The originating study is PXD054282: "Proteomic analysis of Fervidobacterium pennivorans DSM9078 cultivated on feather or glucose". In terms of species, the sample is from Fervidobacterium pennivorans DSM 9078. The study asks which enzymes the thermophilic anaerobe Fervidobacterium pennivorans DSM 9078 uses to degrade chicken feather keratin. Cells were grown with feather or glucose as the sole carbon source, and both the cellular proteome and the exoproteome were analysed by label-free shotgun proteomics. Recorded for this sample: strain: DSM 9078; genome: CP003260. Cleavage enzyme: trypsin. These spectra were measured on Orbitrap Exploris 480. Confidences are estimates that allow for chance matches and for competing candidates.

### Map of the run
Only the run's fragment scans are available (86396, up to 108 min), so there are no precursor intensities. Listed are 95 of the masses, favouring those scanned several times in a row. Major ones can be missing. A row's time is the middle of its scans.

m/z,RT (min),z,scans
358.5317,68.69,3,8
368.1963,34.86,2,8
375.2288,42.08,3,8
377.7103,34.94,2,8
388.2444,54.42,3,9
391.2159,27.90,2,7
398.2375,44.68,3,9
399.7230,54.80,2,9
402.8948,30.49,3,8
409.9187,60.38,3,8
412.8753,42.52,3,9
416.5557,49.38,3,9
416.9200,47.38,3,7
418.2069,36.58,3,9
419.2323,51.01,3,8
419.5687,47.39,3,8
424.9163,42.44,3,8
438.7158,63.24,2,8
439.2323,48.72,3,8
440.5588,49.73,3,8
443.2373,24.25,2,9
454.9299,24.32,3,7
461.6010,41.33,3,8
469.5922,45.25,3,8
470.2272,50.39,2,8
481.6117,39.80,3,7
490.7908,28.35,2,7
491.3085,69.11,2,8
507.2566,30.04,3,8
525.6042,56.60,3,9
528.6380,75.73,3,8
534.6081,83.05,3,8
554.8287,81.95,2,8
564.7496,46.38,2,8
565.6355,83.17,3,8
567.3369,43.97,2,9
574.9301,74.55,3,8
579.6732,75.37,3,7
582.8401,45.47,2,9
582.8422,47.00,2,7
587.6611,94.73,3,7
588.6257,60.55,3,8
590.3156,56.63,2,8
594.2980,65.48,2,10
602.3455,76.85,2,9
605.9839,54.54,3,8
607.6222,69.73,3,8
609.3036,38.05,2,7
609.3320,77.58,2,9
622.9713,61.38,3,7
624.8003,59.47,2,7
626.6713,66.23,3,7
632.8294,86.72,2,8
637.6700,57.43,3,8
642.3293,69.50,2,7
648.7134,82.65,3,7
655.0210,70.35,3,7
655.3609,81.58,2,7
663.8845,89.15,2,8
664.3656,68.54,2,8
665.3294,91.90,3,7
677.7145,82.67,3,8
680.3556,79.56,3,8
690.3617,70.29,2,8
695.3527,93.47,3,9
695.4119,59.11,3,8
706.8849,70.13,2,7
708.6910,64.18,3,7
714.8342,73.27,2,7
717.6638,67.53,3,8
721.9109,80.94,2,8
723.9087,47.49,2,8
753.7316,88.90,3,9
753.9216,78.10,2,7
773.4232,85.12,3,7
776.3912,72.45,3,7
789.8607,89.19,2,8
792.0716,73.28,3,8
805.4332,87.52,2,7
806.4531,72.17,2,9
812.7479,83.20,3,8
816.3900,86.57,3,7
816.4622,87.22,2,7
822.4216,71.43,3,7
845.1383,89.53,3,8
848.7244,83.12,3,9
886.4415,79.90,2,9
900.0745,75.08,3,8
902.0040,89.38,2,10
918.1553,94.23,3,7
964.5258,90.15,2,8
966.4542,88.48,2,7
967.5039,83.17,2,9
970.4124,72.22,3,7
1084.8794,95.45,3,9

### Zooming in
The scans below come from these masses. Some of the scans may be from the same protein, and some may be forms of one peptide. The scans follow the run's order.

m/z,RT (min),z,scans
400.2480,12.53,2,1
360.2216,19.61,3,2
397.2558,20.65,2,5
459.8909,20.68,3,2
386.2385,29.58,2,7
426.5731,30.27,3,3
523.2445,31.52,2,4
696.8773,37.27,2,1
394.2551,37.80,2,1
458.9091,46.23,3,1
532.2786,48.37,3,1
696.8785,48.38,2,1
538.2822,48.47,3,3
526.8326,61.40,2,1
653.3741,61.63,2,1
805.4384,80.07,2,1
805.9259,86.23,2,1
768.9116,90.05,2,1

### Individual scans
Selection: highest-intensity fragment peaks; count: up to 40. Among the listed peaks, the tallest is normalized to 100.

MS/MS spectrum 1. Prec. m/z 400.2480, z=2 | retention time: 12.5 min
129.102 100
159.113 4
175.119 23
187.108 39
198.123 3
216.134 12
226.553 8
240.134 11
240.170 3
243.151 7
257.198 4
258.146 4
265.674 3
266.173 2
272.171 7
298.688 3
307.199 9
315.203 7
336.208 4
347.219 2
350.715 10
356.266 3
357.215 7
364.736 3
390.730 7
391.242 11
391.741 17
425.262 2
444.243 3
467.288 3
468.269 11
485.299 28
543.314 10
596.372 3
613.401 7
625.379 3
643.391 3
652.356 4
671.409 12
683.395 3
Proposed peptide: VSKPGRR (0.95)
Fragment annotation:
129.102 100 unknown
159.113 4 a2
175.119 23 y1
187.108 39 b2
198.123 3 internal-SK-H2O
216.134 12 internal-SK
226.553 8 unknown
240.134 11 unknown
240.170 3 unknown
243.151 7 y4^2+
257.198 4 unknown
258.146 4 unknown
265.674 3 unknown
266.173 2 unknown
272.171 7 unknown
298.688 3 y5-NH3^2+
307.199 9 y5^2+
315.203 7 b3
336.208 4 unknown
347.219 2 unknown
350.715 10 y6^2+
356.266 3 unknown
357.215 7 unknown
364.736 3 unknown
390.730 7 unknown
391.242 11 p-H2O^2+
391.741 17 p-NH3^2+
425.262 2 unknown
444.243 3 unknown
467.288 3 y4-H2O
468.269 11 y4-NH3
485.299 28 y4
543.314 10 unknown
596.372 3 unknown
613.401 7 unknown
625.379 3 b6
643.391 3 unknown
652.356 4 unknown
671.409 12 unknown
683.395 3 y6-NH3

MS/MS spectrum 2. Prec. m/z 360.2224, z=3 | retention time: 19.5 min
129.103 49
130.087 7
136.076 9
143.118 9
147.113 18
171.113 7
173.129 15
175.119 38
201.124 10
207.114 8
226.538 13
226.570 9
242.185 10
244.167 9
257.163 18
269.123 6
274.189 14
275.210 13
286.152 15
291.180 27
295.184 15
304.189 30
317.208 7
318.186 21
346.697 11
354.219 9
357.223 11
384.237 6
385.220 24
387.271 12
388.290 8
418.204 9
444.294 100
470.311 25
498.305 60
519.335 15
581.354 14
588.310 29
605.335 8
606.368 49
Proposed peptide: ERVIHGIVR (0.99)
Fragment annotation:
129.103 49 unknown
130.087 7 unknown
136.076 9 unknown
143.118 9 internal-GI-CO
147.113 18 unknown
171.113 7 internal-GI
173.129 15 unknown
175.119 38 y1
201.124 10 unknown
207.114 8 unknown
226.538 13 unknown
226.570 9 unknown
242.185 10 unknown
244.167 9 unknown
257.163 18 y2-NH3
269.123 6 b2-NH3
274.189 14 y2
275.210 13 unknown
286.152 15 b2
291.180 27 y5^2+
295.184 15 unknown
304.189 30 unknown
317.208 7 y8^3+
318.186 21 b5^2+
346.697 11 b6^2+
354.219 9 p-H2O^3+
357.223 11 a3
384.237 6 unknown
385.220 24 b3
387.271 12 y3
388.290 8 unknown
418.204 9 unknown
444.294 100 y4
470.311 25 a4
498.305 60 b4
519.335 15 unknown
581.354 14 y5
588.310 29 unknown
605.335 8 unknown
606.368 49 unknown

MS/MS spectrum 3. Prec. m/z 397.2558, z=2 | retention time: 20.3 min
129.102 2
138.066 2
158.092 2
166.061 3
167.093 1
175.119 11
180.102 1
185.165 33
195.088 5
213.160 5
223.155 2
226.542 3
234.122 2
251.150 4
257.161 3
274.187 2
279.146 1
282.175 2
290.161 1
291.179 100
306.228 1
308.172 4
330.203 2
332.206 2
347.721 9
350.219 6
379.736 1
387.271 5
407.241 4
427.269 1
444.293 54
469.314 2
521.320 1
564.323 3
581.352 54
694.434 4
Against scan 2, this peptide measures about 285.15 Da lighter. Recurring here: that scan's y1, y2, y3, y4, y5 and y5^2+. Shifted by that mass: scan 2's b4 to 213.16 (b2 here).
Proposed peptide: VIHGIVR (0.90)
Fragment annotation:
129.102 2 unknown
138.066 2 unknown
158.092 2 y1-NH3
166.061 3 unknown
167.093 1 internal-HG-CO
175.119 11 y1
180.102 1 unknown
185.165 33 a2
195.088 5 internal-HG
213.160 5 b2
223.155 2 internal-IH-CO
226.542 3 unknown
234.122 2 unknown
251.150 4 internal-IH
257.161 3 y2-NH3
274.187 2 y2
279.146 1 unknown
282.175 2 unknown
290.161 1 unknown
291.179 100 y5^2+
306.228 1 unknown
308.172 4 internal-IHG
330.203 2 unknown
332.206 2 b3-H2O
347.721 9 y6^2+
350.219 6 b3
379.736 1 unknown
387.271 5 y3
407.241 4 b4
427.269 1 y4-NH3
444.293 54 y4
469.314 2 unknown
521.320 1 unknown
564.323 3 y5-NH3
581.352 54 y5
694.434 4 y6

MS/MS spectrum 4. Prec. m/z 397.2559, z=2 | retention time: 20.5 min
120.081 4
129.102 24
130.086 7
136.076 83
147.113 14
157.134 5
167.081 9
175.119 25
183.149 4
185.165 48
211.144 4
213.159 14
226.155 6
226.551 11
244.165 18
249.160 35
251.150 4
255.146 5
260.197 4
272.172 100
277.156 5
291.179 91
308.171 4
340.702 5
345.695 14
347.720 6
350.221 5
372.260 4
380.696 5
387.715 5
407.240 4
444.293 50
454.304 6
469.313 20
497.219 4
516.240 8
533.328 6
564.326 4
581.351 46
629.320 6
Same precursor as scan 3 and at about the same time. The peaks in common include that scan's b2, b3, b4, y1, y4, y5, y5^2+ and y6^2+.
Proposed peptide: VIHGIVR (0.80); alternatively something unlisted (0.20)
Fragment annotation:
120.081 4 unknown
129.102 24 unknown
130.086 7 unknown
136.076 83 unknown
147.113 14 unknown
157.134 5 unknown
167.081 9 unknown
175.119 25 y1
183.149 4 unknown
185.165 48 a2
211.144 4 unknown
213.159 14 b2
226.155 6 unknown
226.551 11 unknown
244.165 18 unknown
249.160 35 unknown
251.150 4 internal-IH
255.146 5 unknown
260.197 4 unknown
272.172 100 unknown
277.156 5 unknown
291.179 91 y5^2+
308.171 4 internal-IHG
340.702 5 unknown
345.695 14 unknown
347.720 6 y6^2+
350.221 5 b3
372.260 4 unknown
380.696 5 unknown
387.715 5 unknown
407.240 4 b4
444.293 50 y4
454.304 6 unknown
469.313 20 unknown
497.219 4 unknown
516.240 8 unknown
533.328 6 unknown
564.326 4 y5-NH3
581.351 46 y5
629.320 6 unknown

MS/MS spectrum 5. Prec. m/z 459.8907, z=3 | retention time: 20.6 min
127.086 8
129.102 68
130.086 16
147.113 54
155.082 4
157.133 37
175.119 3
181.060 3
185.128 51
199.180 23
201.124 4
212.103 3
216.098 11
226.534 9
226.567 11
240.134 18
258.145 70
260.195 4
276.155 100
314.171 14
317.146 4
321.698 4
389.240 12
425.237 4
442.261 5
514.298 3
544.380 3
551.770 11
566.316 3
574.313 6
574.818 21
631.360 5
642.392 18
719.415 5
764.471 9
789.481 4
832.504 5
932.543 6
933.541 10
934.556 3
Proposed peptide: no peptide assigned

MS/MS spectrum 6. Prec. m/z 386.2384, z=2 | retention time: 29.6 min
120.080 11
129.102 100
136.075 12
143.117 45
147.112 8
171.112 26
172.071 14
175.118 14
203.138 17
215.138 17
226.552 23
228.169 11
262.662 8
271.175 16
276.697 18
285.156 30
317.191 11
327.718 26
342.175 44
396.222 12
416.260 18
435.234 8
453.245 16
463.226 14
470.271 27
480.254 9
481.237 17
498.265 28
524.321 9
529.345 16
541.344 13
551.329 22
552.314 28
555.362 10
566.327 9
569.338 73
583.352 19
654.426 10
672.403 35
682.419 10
Proposed peptide: VKNGLGIA (0.95)
Fragment annotation:
120.080 11 unknown
129.102 100 unknown
136.075 12 unknown
143.117 45 unknown
147.112 8 unknown
171.112 26 unknown
172.071 14 unknown
175.118 14 unknown
203.138 17 y2
215.138 17 unknown
226.552 23 unknown
228.169 11 b2
262.662 8 unknown
271.175 16 unknown
276.697 18 unknown
285.156 30 internal-NGL
317.191 11 unknown
327.718 26 unknown
342.175 44 internal-NGLG
396.222 12 unknown
416.260 18 unknown
435.234 8 unknown
453.245 16 unknown
463.226 14 unknown
470.271 27 unknown
480.254 9 unknown
481.237 17 unknown
498.265 28 unknown
524.321 9 unknown
529.345 16 unknown
541.344 13 a6
551.329 22 b6-H2O
552.314 28 b6-NH3
555.362 10 unknown
566.327 9 unknown
569.338 73 b6
583.352 19 unknown
654.426 10 a7
672.403 35 y7
682.419 10 b7

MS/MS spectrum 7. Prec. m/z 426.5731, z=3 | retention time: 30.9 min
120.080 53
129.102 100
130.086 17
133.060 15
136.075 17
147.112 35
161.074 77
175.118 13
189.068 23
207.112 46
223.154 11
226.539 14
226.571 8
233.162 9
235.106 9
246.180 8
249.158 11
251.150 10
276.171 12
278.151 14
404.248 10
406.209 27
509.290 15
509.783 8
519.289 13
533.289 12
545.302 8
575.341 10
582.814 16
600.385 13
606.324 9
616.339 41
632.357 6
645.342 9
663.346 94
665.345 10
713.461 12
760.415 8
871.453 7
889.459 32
Proposed peptide: IFKEQVESAVK (0.99)
Fragment annotation:
120.080 53 imm F
129.102 100 y1-H2O
130.086 17 y1-NH3
133.060 15 unknown
136.075 17 unknown
147.112 35 y1
161.074 77 unknown
175.118 13 unknown
189.068 23 unknown
207.112 46 unknown
223.154 11 unknown
226.539 14 unknown
226.571 8 unknown
233.162 9 a2
235.106 9 unknown
246.180 8 y2
249.158 11 unknown
251.150 10 unknown
276.171 12 unknown
278.151 14 unknown
404.248 10 y4
406.209 27 unknown
509.290 15 unknown
509.783 8 unknown
519.289 13 unknown
533.289 12 y5
545.302 8 unknown
575.341 10 unknown
582.814 16 y10^2+
600.385 13 unknown
606.324 9 unknown
616.339 41 unknown
632.357 6 y6
645.342 9 unknown
663.346 94 unknown
665.345 10 unknown
713.461 12 unknown
760.415 8 y7
871.453 7 y8-H2O
889.459 32 y8
Likely co-fragmented peptide: GMGSIGAMK/2 at m/z 426.21, with b2 189.07, y2 278.15, y4 406.21, y5 519.29, y6 606.32, y7 663.35

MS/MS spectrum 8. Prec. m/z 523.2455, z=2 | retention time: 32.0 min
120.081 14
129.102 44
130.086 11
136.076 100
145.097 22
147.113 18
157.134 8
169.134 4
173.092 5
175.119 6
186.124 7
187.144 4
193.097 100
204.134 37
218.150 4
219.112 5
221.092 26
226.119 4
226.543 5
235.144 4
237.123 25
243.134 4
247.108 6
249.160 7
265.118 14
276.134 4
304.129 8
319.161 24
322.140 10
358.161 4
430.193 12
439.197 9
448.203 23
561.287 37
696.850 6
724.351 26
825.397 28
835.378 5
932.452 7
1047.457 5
Proposed peptide: GYTYIEDGK (0.99)
Fragment annotation:
120.081 14 unknown
129.102 44 y1-H2O
130.086 11 y1-NH3
136.076 100 imm Y
145.097 22 unknown
147.113 18 y1
157.134 8 unknown
169.134 4 unknown
173.092 5 unknown
175.119 6 unknown
186.124 7 y2-H2O
187.144 4 unknown
193.097 100 a2
204.134 37 y2
218.150 4 unknown
219.112 5 unknown
221.092 26 b2
226.119 4 unknown
226.543 5 unknown
235.144 4 unknown
237.123 25 internal-YT-CO
243.134 4 internal-IE
247.108 6 internal-YT-H2O
249.160 7 unknown
265.118 14 internal-YT
276.134 4 unknown
304.129 8 b3-H2O
319.161 24 y3
322.140 10 b3
358.161 4 internal-IED
430.193 12 y4-H2O
439.197 9 unknown
448.203 23 y4
561.287 37 y5
696.850 6 unknown
724.351 26 y6
825.397 28 y7
835.378 5 unknown
932.452 7 unknown
1047.457 5 unknown

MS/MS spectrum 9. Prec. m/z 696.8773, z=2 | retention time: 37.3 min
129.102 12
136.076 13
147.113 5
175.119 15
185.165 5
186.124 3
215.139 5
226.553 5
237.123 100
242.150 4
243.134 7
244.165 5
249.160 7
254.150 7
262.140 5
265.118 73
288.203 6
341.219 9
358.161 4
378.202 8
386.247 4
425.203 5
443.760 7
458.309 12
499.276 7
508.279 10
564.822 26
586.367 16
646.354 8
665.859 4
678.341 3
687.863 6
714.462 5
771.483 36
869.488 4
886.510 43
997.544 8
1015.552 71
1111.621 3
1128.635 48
Proposed peptide: TYIEDGKQGILR (0.99)
Fragment annotation:
129.102 12 unknown
136.076 13 imm Y
147.113 5 unknown
175.119 15 y1
185.165 5 unknown
186.124 3 internal-GK
215.139 5 internal-IE-CO
226.553 5 unknown
237.123 100 a2
242.150 4 unknown
243.134 7 internal-IE
244.165 5 unknown
249.160 7 unknown
254.150 7 unknown
262.140 5 unknown
265.118 73 b2
288.203 6 y2
341.219 9 unknown
358.161 4 internal-IED
378.202 8 b3
386.247 4 y7^2+
425.203 5 unknown
443.760 7 y8^2+
458.309 12 y4
499.276 7 y9-H2O^2+
508.279 10 y9^2+
564.822 26 y10^2+
586.367 16 y5
646.354 8 y11^2+
665.859 4 unknown
678.341 3 unknown
687.863 6 unknown
714.462 5 y6
771.483 36 y7
869.488 4 y8-NH3
886.510 43 y8
997.544 8 y9-H2O
1015.552 71 y9
1111.621 3 y10-NH3
1128.635 48 y10

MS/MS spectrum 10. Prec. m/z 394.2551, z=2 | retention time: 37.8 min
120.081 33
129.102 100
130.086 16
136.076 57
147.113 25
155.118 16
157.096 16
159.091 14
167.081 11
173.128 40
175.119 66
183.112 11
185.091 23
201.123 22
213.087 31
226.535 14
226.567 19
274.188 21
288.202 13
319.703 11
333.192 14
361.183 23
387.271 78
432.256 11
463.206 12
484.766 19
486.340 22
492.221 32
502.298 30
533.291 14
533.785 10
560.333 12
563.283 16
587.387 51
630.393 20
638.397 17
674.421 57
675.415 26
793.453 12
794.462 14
Proposed peptide: LSTVVLR (0.99)
Fragment annotation:
120.081 33 unknown
129.102 100 unknown
130.086 16 unknown
136.076 57 unknown
147.113 25 unknown
155.118 16 unknown
157.096 16 unknown
159.091 14 unknown
167.081 11 unknown
173.128 40 a2
175.119 66 y1
183.112 11 b2-H2O
185.091 23 unknown
201.123 22 b2
213.087 31 unknown
226.535 14 unknown
226.567 19 unknown
274.188 21 unknown
288.202 13 y2
319.703 11 unknown
333.192 14 unknown
361.183 23 unknown
387.271 78 y3
432.256 11 unknown
463.206 12 unknown
484.766 19 unknown
486.340 22 y4
492.221 32 unknown
502.298 30 unknown
533.291 14 unknown
533.785 10 unknown
560.333 12 unknown
563.283 16 unknown
587.387 51 y5
630.393 20 unknown
638.397 17 unknown
674.421 57 y6
675.415 26 unknown
793.453 12 unknown
794.462 14 unknown

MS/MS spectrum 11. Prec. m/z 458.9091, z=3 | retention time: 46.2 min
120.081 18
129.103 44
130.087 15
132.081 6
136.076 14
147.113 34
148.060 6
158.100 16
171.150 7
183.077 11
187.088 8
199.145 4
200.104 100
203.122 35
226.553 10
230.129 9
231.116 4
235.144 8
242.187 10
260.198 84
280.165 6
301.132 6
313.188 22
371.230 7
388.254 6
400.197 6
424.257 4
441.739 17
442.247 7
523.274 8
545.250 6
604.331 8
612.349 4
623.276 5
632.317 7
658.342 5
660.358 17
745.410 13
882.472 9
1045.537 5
Proposed peptide: MVVYHLNEEIK (0.99)
Fragment annotation:
120.081 18 unknown
129.103 44 y1-H2O
130.087 15 y1-NH3
132.081 6 unknown
136.076 14 imm Y
147.113 34 y1
148.060 6 unknown
158.100 16 unknown
171.150 7 internal-VV-CO
183.077 11 unknown
187.088 8 unknown
199.145 4 internal-VV
200.104 100 unknown
203.122 35 a2
226.553 10 unknown
230.129 9 unknown
231.116 4 b2
235.144 8 unknown
242.187 10 y2-H2O
260.198 84 y2
280.165 6 unknown
301.132 6 internal-YH
313.188 22 unknown
371.230 7 y3-H2O
388.254 6 unknown
400.197 6 internal-VYH
424.257 4 unknown
441.739 17 y7^2+
442.247 7 unknown
523.274 8 y8^2+
545.250 6 unknown
604.331 8 unknown
612.349 4 unknown
623.276 5 unknown
632.317 7 unknown
658.342 5 unknown
660.358 17 unknown
745.410 13 y6
882.472 9 y7
1045.537 5 y8

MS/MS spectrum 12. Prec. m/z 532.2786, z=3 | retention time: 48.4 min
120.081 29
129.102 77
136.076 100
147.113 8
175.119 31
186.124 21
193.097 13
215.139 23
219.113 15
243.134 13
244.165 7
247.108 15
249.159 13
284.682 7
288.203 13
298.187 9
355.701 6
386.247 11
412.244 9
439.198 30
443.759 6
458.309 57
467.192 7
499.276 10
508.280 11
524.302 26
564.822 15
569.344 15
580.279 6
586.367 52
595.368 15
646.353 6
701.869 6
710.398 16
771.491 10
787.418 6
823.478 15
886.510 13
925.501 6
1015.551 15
Relative to scan 9, this peptide measures about 202.07 Da heavier. The peaks in common include that scan's y7, y7^2+, y8, y8^2+, y9, y9^2+, y10^2+ and y11^2+. Shifted by that mass: scan 9's b2 to 467.19 (b4 here), b3 to 580.28 (b5 here).
Proposed peptide: GYT(-h2o)YIEDGKQGILR (0.85); alternatively something unlisted (0.15)
Fragment annotation:
120.081 29 unknown
129.102 77 unknown
136.076 100 imm Y
147.113 8 unknown
175.119 31 y1
186.124 21 internal-GK
193.097 13 a2
215.139 23 internal-IE-CO
219.113 15 internal-YT(-h2o)-CO
243.134 13 internal-IE
244.165 7 unknown
247.108 15 internal-YT(-h2o)
249.159 13 unknown
284.682 7 unknown
288.203 13 y2
298.187 9 unknown
355.701 6 unknown
386.247 11 y7^2+
412.244 9 unknown
439.198 30 a4
443.759 6 y8^2+
458.309 57 y4
467.192 7 b4
499.276 10 y9-H2O^2+
508.280 11 y9^2+
524.302 26 unknown
564.822 15 y10^2+
569.344 15 y5-NH3
580.279 6 b5
586.367 52 y5
595.368 15 unknown
646.353 6 y11^2+
701.869 6 unknown
710.398 16 unknown
771.491 10 y7
787.418 6 unknown
823.478 15 unknown
886.510 13 y8
925.501 6 unknown
1015.551 15 y9

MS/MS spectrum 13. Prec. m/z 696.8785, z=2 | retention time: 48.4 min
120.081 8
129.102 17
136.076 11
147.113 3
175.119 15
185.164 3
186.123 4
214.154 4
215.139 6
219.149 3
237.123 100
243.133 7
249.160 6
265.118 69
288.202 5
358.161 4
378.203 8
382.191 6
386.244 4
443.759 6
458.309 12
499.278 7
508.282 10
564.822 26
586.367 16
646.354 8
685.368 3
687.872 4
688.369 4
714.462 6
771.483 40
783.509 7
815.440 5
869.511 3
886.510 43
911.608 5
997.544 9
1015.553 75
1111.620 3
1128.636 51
Same precursor as scan 9, but 11 min later. The peaks in common include that scan's y7^2+, y8, y8^2+, y9, y9^2+, y10, y10^2+ and y11^2+.
Proposed peptide: TYIEDGKQGILR (0.99)
Fragment annotation:
120.081 8 unknown
129.102 17 unknown
136.076 11 imm Y
147.113 3 unknown
175.119 15 y1
185.164 3 unknown
186.123 4 internal-GK
214.154 4 unknown
215.139 6 internal-IE-CO
219.149 3 unknown
237.123 100 a2
243.133 7 internal-IE
249.160 6 unknown
265.118 69 b2
288.202 5 y2
358.161 4 internal-IED
378.203 8 b3
382.191 6 unknown
386.244 4 y7^2+
443.759 6 y8^2+
458.309 12 y4
499.278 7 y9-H2O^2+
508.282 10 y9^2+
564.822 26 y10^2+
586.367 16 y5
646.354 8 y11^2+
685.368 3 unknown
687.872 4 p-H2O^2+
688.369 4 p-NH3^2+
714.462 6 y6
771.483 40 y7
783.509 7 unknown
815.440 5 unknown
869.511 3 unknown
886.510 43 y8
911.608 5 unknown
997.544 9 y9-H2O
1015.553 75 y9
1111.620 3 y10-NH3
1128.636 51 y10

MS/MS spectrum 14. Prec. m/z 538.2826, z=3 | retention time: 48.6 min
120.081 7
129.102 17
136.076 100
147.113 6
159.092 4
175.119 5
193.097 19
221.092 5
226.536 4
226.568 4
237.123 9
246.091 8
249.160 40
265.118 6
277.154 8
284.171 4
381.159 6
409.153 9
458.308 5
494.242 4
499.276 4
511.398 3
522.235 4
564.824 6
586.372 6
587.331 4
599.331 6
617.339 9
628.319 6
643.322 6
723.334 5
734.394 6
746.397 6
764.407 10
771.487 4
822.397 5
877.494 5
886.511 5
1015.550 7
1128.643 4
Against scan 12, this peptide measures about 18.01 Da heavier. Shared peaks include scan 12's y1, y4, y5, y7, y8, y9 and y10^2+.
Proposed peptide: GYTYIEDGKQGILR (0.99)
Fragment annotation:
120.081 7 unknown
129.102 17 unknown
136.076 100 imm Y
147.113 6 unknown
159.092 4 unknown
175.119 5 y1
193.097 19 a2
221.092 5 b2
226.536 4 unknown
226.568 4 unknown
237.123 9 internal-YT-CO
246.091 8 unknown
249.160 40 internal-YI-CO
265.118 6 internal-YT
277.154 8 internal-YI
284.171 4 unknown
381.159 6 unknown
409.153 9 unknown
458.308 5 y4
494.242 4 unknown
499.276 4 y9-H2O^2+
511.398 3 unknown
522.235 4 unknown
564.824 6 y10^2+
586.372 6 y5
587.331 4 unknown
599.331 6 unknown
617.339 9 unknown
628.319 6 unknown
643.322 6 unknown
723.334 5 unknown
734.394 6 unknown
746.397 6 unknown
764.407 10 unknown
771.487 4 y7
822.397 5 unknown
877.494 5 unknown
886.511 5 y8
1015.550 7 y9
1128.643 4 y10

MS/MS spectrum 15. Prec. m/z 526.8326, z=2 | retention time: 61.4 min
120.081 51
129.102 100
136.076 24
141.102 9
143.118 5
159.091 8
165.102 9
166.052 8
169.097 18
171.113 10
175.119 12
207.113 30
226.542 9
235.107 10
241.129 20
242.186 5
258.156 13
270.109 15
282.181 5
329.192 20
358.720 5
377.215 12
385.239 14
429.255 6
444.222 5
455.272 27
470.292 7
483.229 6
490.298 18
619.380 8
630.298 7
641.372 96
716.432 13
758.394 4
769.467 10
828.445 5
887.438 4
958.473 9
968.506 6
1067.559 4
Proposed peptide: unknown

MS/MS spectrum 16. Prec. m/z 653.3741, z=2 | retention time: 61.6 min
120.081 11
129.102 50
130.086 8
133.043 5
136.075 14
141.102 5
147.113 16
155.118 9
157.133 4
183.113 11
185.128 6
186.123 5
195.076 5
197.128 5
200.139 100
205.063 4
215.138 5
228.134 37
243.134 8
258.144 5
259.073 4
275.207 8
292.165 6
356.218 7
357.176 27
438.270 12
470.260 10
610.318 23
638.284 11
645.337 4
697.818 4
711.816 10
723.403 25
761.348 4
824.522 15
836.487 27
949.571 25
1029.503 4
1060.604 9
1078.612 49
Proposed peptide: NIELLLGDYKK (0.99)
Fragment annotation:
120.081 11 unknown
129.102 50 y1-H2O
130.086 8 y1-NH3
133.043 5 unknown
136.075 14 imm Y
141.102 5 unknown
147.113 16 y1
155.118 9 unknown
157.133 4 unknown
183.113 11 unknown
185.128 6 unknown
186.123 5 unknown
195.076 5 unknown
197.128 5 unknown
200.139 100 a2
205.063 4 unknown
215.138 5 internal-IE-CO
228.134 37 b2
243.134 8 internal-IE
258.144 5 unknown
259.073 4 unknown
275.207 8 y2
292.165 6 internal-YK
356.218 7 internal-IEL
357.176 27 b3
438.270 12 y3
470.260 10 b4
610.318 23 y5
638.284 11 unknown
645.337 4 unknown
697.818 4 unknown
711.816 10 unknown
723.403 25 y6
761.348 4 unknown
824.522 15 unknown
836.487 27 y7
949.571 25 y8
1029.503 4 unknown
1060.604 9 y9-H2O
1078.612 49 y9

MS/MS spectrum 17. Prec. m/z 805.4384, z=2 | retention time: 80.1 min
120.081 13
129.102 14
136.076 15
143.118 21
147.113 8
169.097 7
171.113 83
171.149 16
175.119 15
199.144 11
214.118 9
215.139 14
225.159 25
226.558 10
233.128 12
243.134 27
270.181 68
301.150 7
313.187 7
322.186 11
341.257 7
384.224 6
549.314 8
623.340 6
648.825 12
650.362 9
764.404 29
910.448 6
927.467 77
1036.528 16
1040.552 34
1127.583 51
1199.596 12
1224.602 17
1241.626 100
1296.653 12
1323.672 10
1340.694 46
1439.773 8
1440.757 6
Proposed peptide: VAVVNSLYNTNIFR (0.99)
Fragment annotation:
120.081 13 imm F
129.102 14 unknown
136.076 15 imm Y
143.118 21 a2
147.113 8 unknown
169.097 7 unknown
171.113 83 b2
171.149 16 internal-VV-CO
175.119 15 y1
199.144 11 internal-VV
214.118 9 internal-VN
215.139 14 unknown
225.159 25 unknown
226.558 10 unknown
233.128 12 unknown
243.134 27 unknown
270.181 68 b3
301.150 7 internal-VNS
313.187 7 internal-VVN
322.186 11 y2
341.257 7 unknown
384.224 6 internal-AVVN
549.314 8 y4
623.340 6 unknown
648.825 12 unknown
650.362 9 y5
764.404 29 y6
910.448 6 y7-NH3
927.467 77 y7
1036.528 16 unknown
1040.552 34 y8
1127.583 51 y9
1199.596 12 unknown
1224.602 17 y10-NH3
1241.626 100 y10
1296.653 12 unknown
1323.672 10 y11-NH3
1340.694 46 y11
1439.773 8 y12
1440.757 6 unknown
Likely co-fragmented peptide: LEAPYGENILEFSK/2 at m/z 805.41, with y1 147.11, b2 243.13, y5 623.34, y9 1036.53, y10 1199.60, y11 1296.65

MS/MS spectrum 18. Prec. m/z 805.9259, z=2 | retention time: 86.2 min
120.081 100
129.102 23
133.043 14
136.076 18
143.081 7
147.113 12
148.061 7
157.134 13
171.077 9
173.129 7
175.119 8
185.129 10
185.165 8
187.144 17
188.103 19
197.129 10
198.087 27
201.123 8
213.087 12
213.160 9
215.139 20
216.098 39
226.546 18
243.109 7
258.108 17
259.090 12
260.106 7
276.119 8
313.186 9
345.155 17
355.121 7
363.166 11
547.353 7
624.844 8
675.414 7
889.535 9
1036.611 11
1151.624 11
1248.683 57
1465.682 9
Proposed peptide: NTFPDFTLQSTLVK (0.99)
Fragment annotation:
120.081 100 imm F
129.102 23 y1-H2O
133.043 14 unknown
136.076 18 unknown
143.081 7 unknown
147.113 12 y1
148.061 7 unknown
157.134 13 unknown
171.077 9 unknown
173.129 7 unknown
175.119 8 unknown
185.129 10 unknown
185.165 8 internal-LV-CO
187.144 17 internal-TL-CO
188.103 19 a2
197.129 10 internal-TL-H2O
198.087 27 b2-H2O
201.123 8 unknown
213.087 12 internal-PD
213.160 9 internal-LV
215.139 20 internal-TL
216.098 39 b2
226.546 18 unknown
243.109 7 unknown
258.108 17 unknown
259.090 12 unknown
260.106 7 unknown
276.119 8 unknown
313.186 9 unknown
345.155 17 b3-H2O
355.121 7 unknown
363.166 11 b3
547.353 7 unknown
624.844 8 y11^2+
675.414 7 unknown
889.535 9 y8
1036.611 11 y9
1151.624 11 y10
1248.683 57 y11
1465.682 9 unknown

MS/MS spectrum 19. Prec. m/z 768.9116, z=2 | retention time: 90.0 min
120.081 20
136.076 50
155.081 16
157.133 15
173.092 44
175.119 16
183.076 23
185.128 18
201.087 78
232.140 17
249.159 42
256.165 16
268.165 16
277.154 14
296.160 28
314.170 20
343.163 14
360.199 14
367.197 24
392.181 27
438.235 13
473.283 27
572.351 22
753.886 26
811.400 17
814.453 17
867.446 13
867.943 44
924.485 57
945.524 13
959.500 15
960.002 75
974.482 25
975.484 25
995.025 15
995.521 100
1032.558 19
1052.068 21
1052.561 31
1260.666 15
Proposed peptide: LYDLSSELLNIEK (0.90)
Fragment annotation:
120.081 20 unknown
136.076 50 imm Y
155.081 16 unknown
157.133 15 unknown
173.092 44 unknown
175.119 16 unknown
183.076 23 unknown
185.128 18 unknown
201.087 78 unknown
232.140 17 unknown
249.159 42 a2
256.165 16 unknown
268.165 16 unknown
277.154 14 b2
296.160 28 unknown
314.170 20 unknown
343.163 14 unknown
360.199 14 unknown
367.197 24 unknown
392.181 27 b3
438.235 13 unknown
473.283 27 unknown
572.351 22 unknown
753.886 26 unknown
811.400 17 unknown
814.453 17 unknown
867.446 13 unknown
867.943 44 unknown
924.485 57 unknown
945.524 13 y8
959.500 15 unknown
960.002 75 unknown
974.482 25 unknown
975.484 25 unknown
995.025 15 unknown
995.521 100 unknown
1032.558 19 y9
1052.068 21 unknown
1052.561 31 unknown
1260.666 15 y11
Likely co-fragmented peptide: QAIAALIDRDFIC(cam)NQVLQGR/3 at m/z 767.74, with y1 175.12, y2 232.14, y3 360.20, y4 473.28, y5 572.35, y7 814.45, y8 974.48

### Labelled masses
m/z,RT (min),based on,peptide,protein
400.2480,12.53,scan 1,VSKPGRR,rpsH
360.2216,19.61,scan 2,ERVIHGIVR,rpsH
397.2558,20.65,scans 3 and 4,VIHGIVR,rpsH
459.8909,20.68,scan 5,unknown,-
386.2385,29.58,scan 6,VKNGLGIA,rpsH
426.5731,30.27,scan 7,IFKEQVESAVK,Uncharacterized protein (H9UE11)
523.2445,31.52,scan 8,GYTYIEDGK,rpsH
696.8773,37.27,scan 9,TYIEDGKQGILR,rpsH
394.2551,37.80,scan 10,LSTVVLR,Uncharacterized protein (H9UE11)
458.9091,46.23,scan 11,MVVYHLNEEIK,Uncharacterized protein (H9UE11)
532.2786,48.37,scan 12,GYT(-h2o)YIEDGKQGILR,rpsH
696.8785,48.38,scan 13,TYIEDGKQGILR,rpsH
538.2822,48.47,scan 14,GYTYIEDGKQGILR,rpsH
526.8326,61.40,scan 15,unknown,-
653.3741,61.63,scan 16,NIELLLGDYKK,"Efflux protein, MATE family (H9UA68)"
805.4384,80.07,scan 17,VAVVNSLYNTNIFR,Uncharacterized protein (H9UE11)
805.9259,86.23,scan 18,NTFPDFTLQSTLVK,Uncharacterized protein (H9UE11)
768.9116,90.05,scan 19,LYDLSSELLNIEK,Uncharacterized protein (H9UE11)

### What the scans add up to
- Scans 1, 2, 3, 6, 8, 9, 12, 13 and 14: 7 peptides of Small ribosomal subunit protein uS8 (rpsH, H9UD83). These scans cover residues 47-60, 73-88 and 99-106 of its 134 residues. Scan 4 may belong here too.
- Scans 7, 10, 11, 17, 18 and 19: 6 peptides of Uncharacterized protein (Ferpe_1697, H9UE11). These scans cover residues 4-27, 34-61, 88-94 and 131-141 of its 231 residues.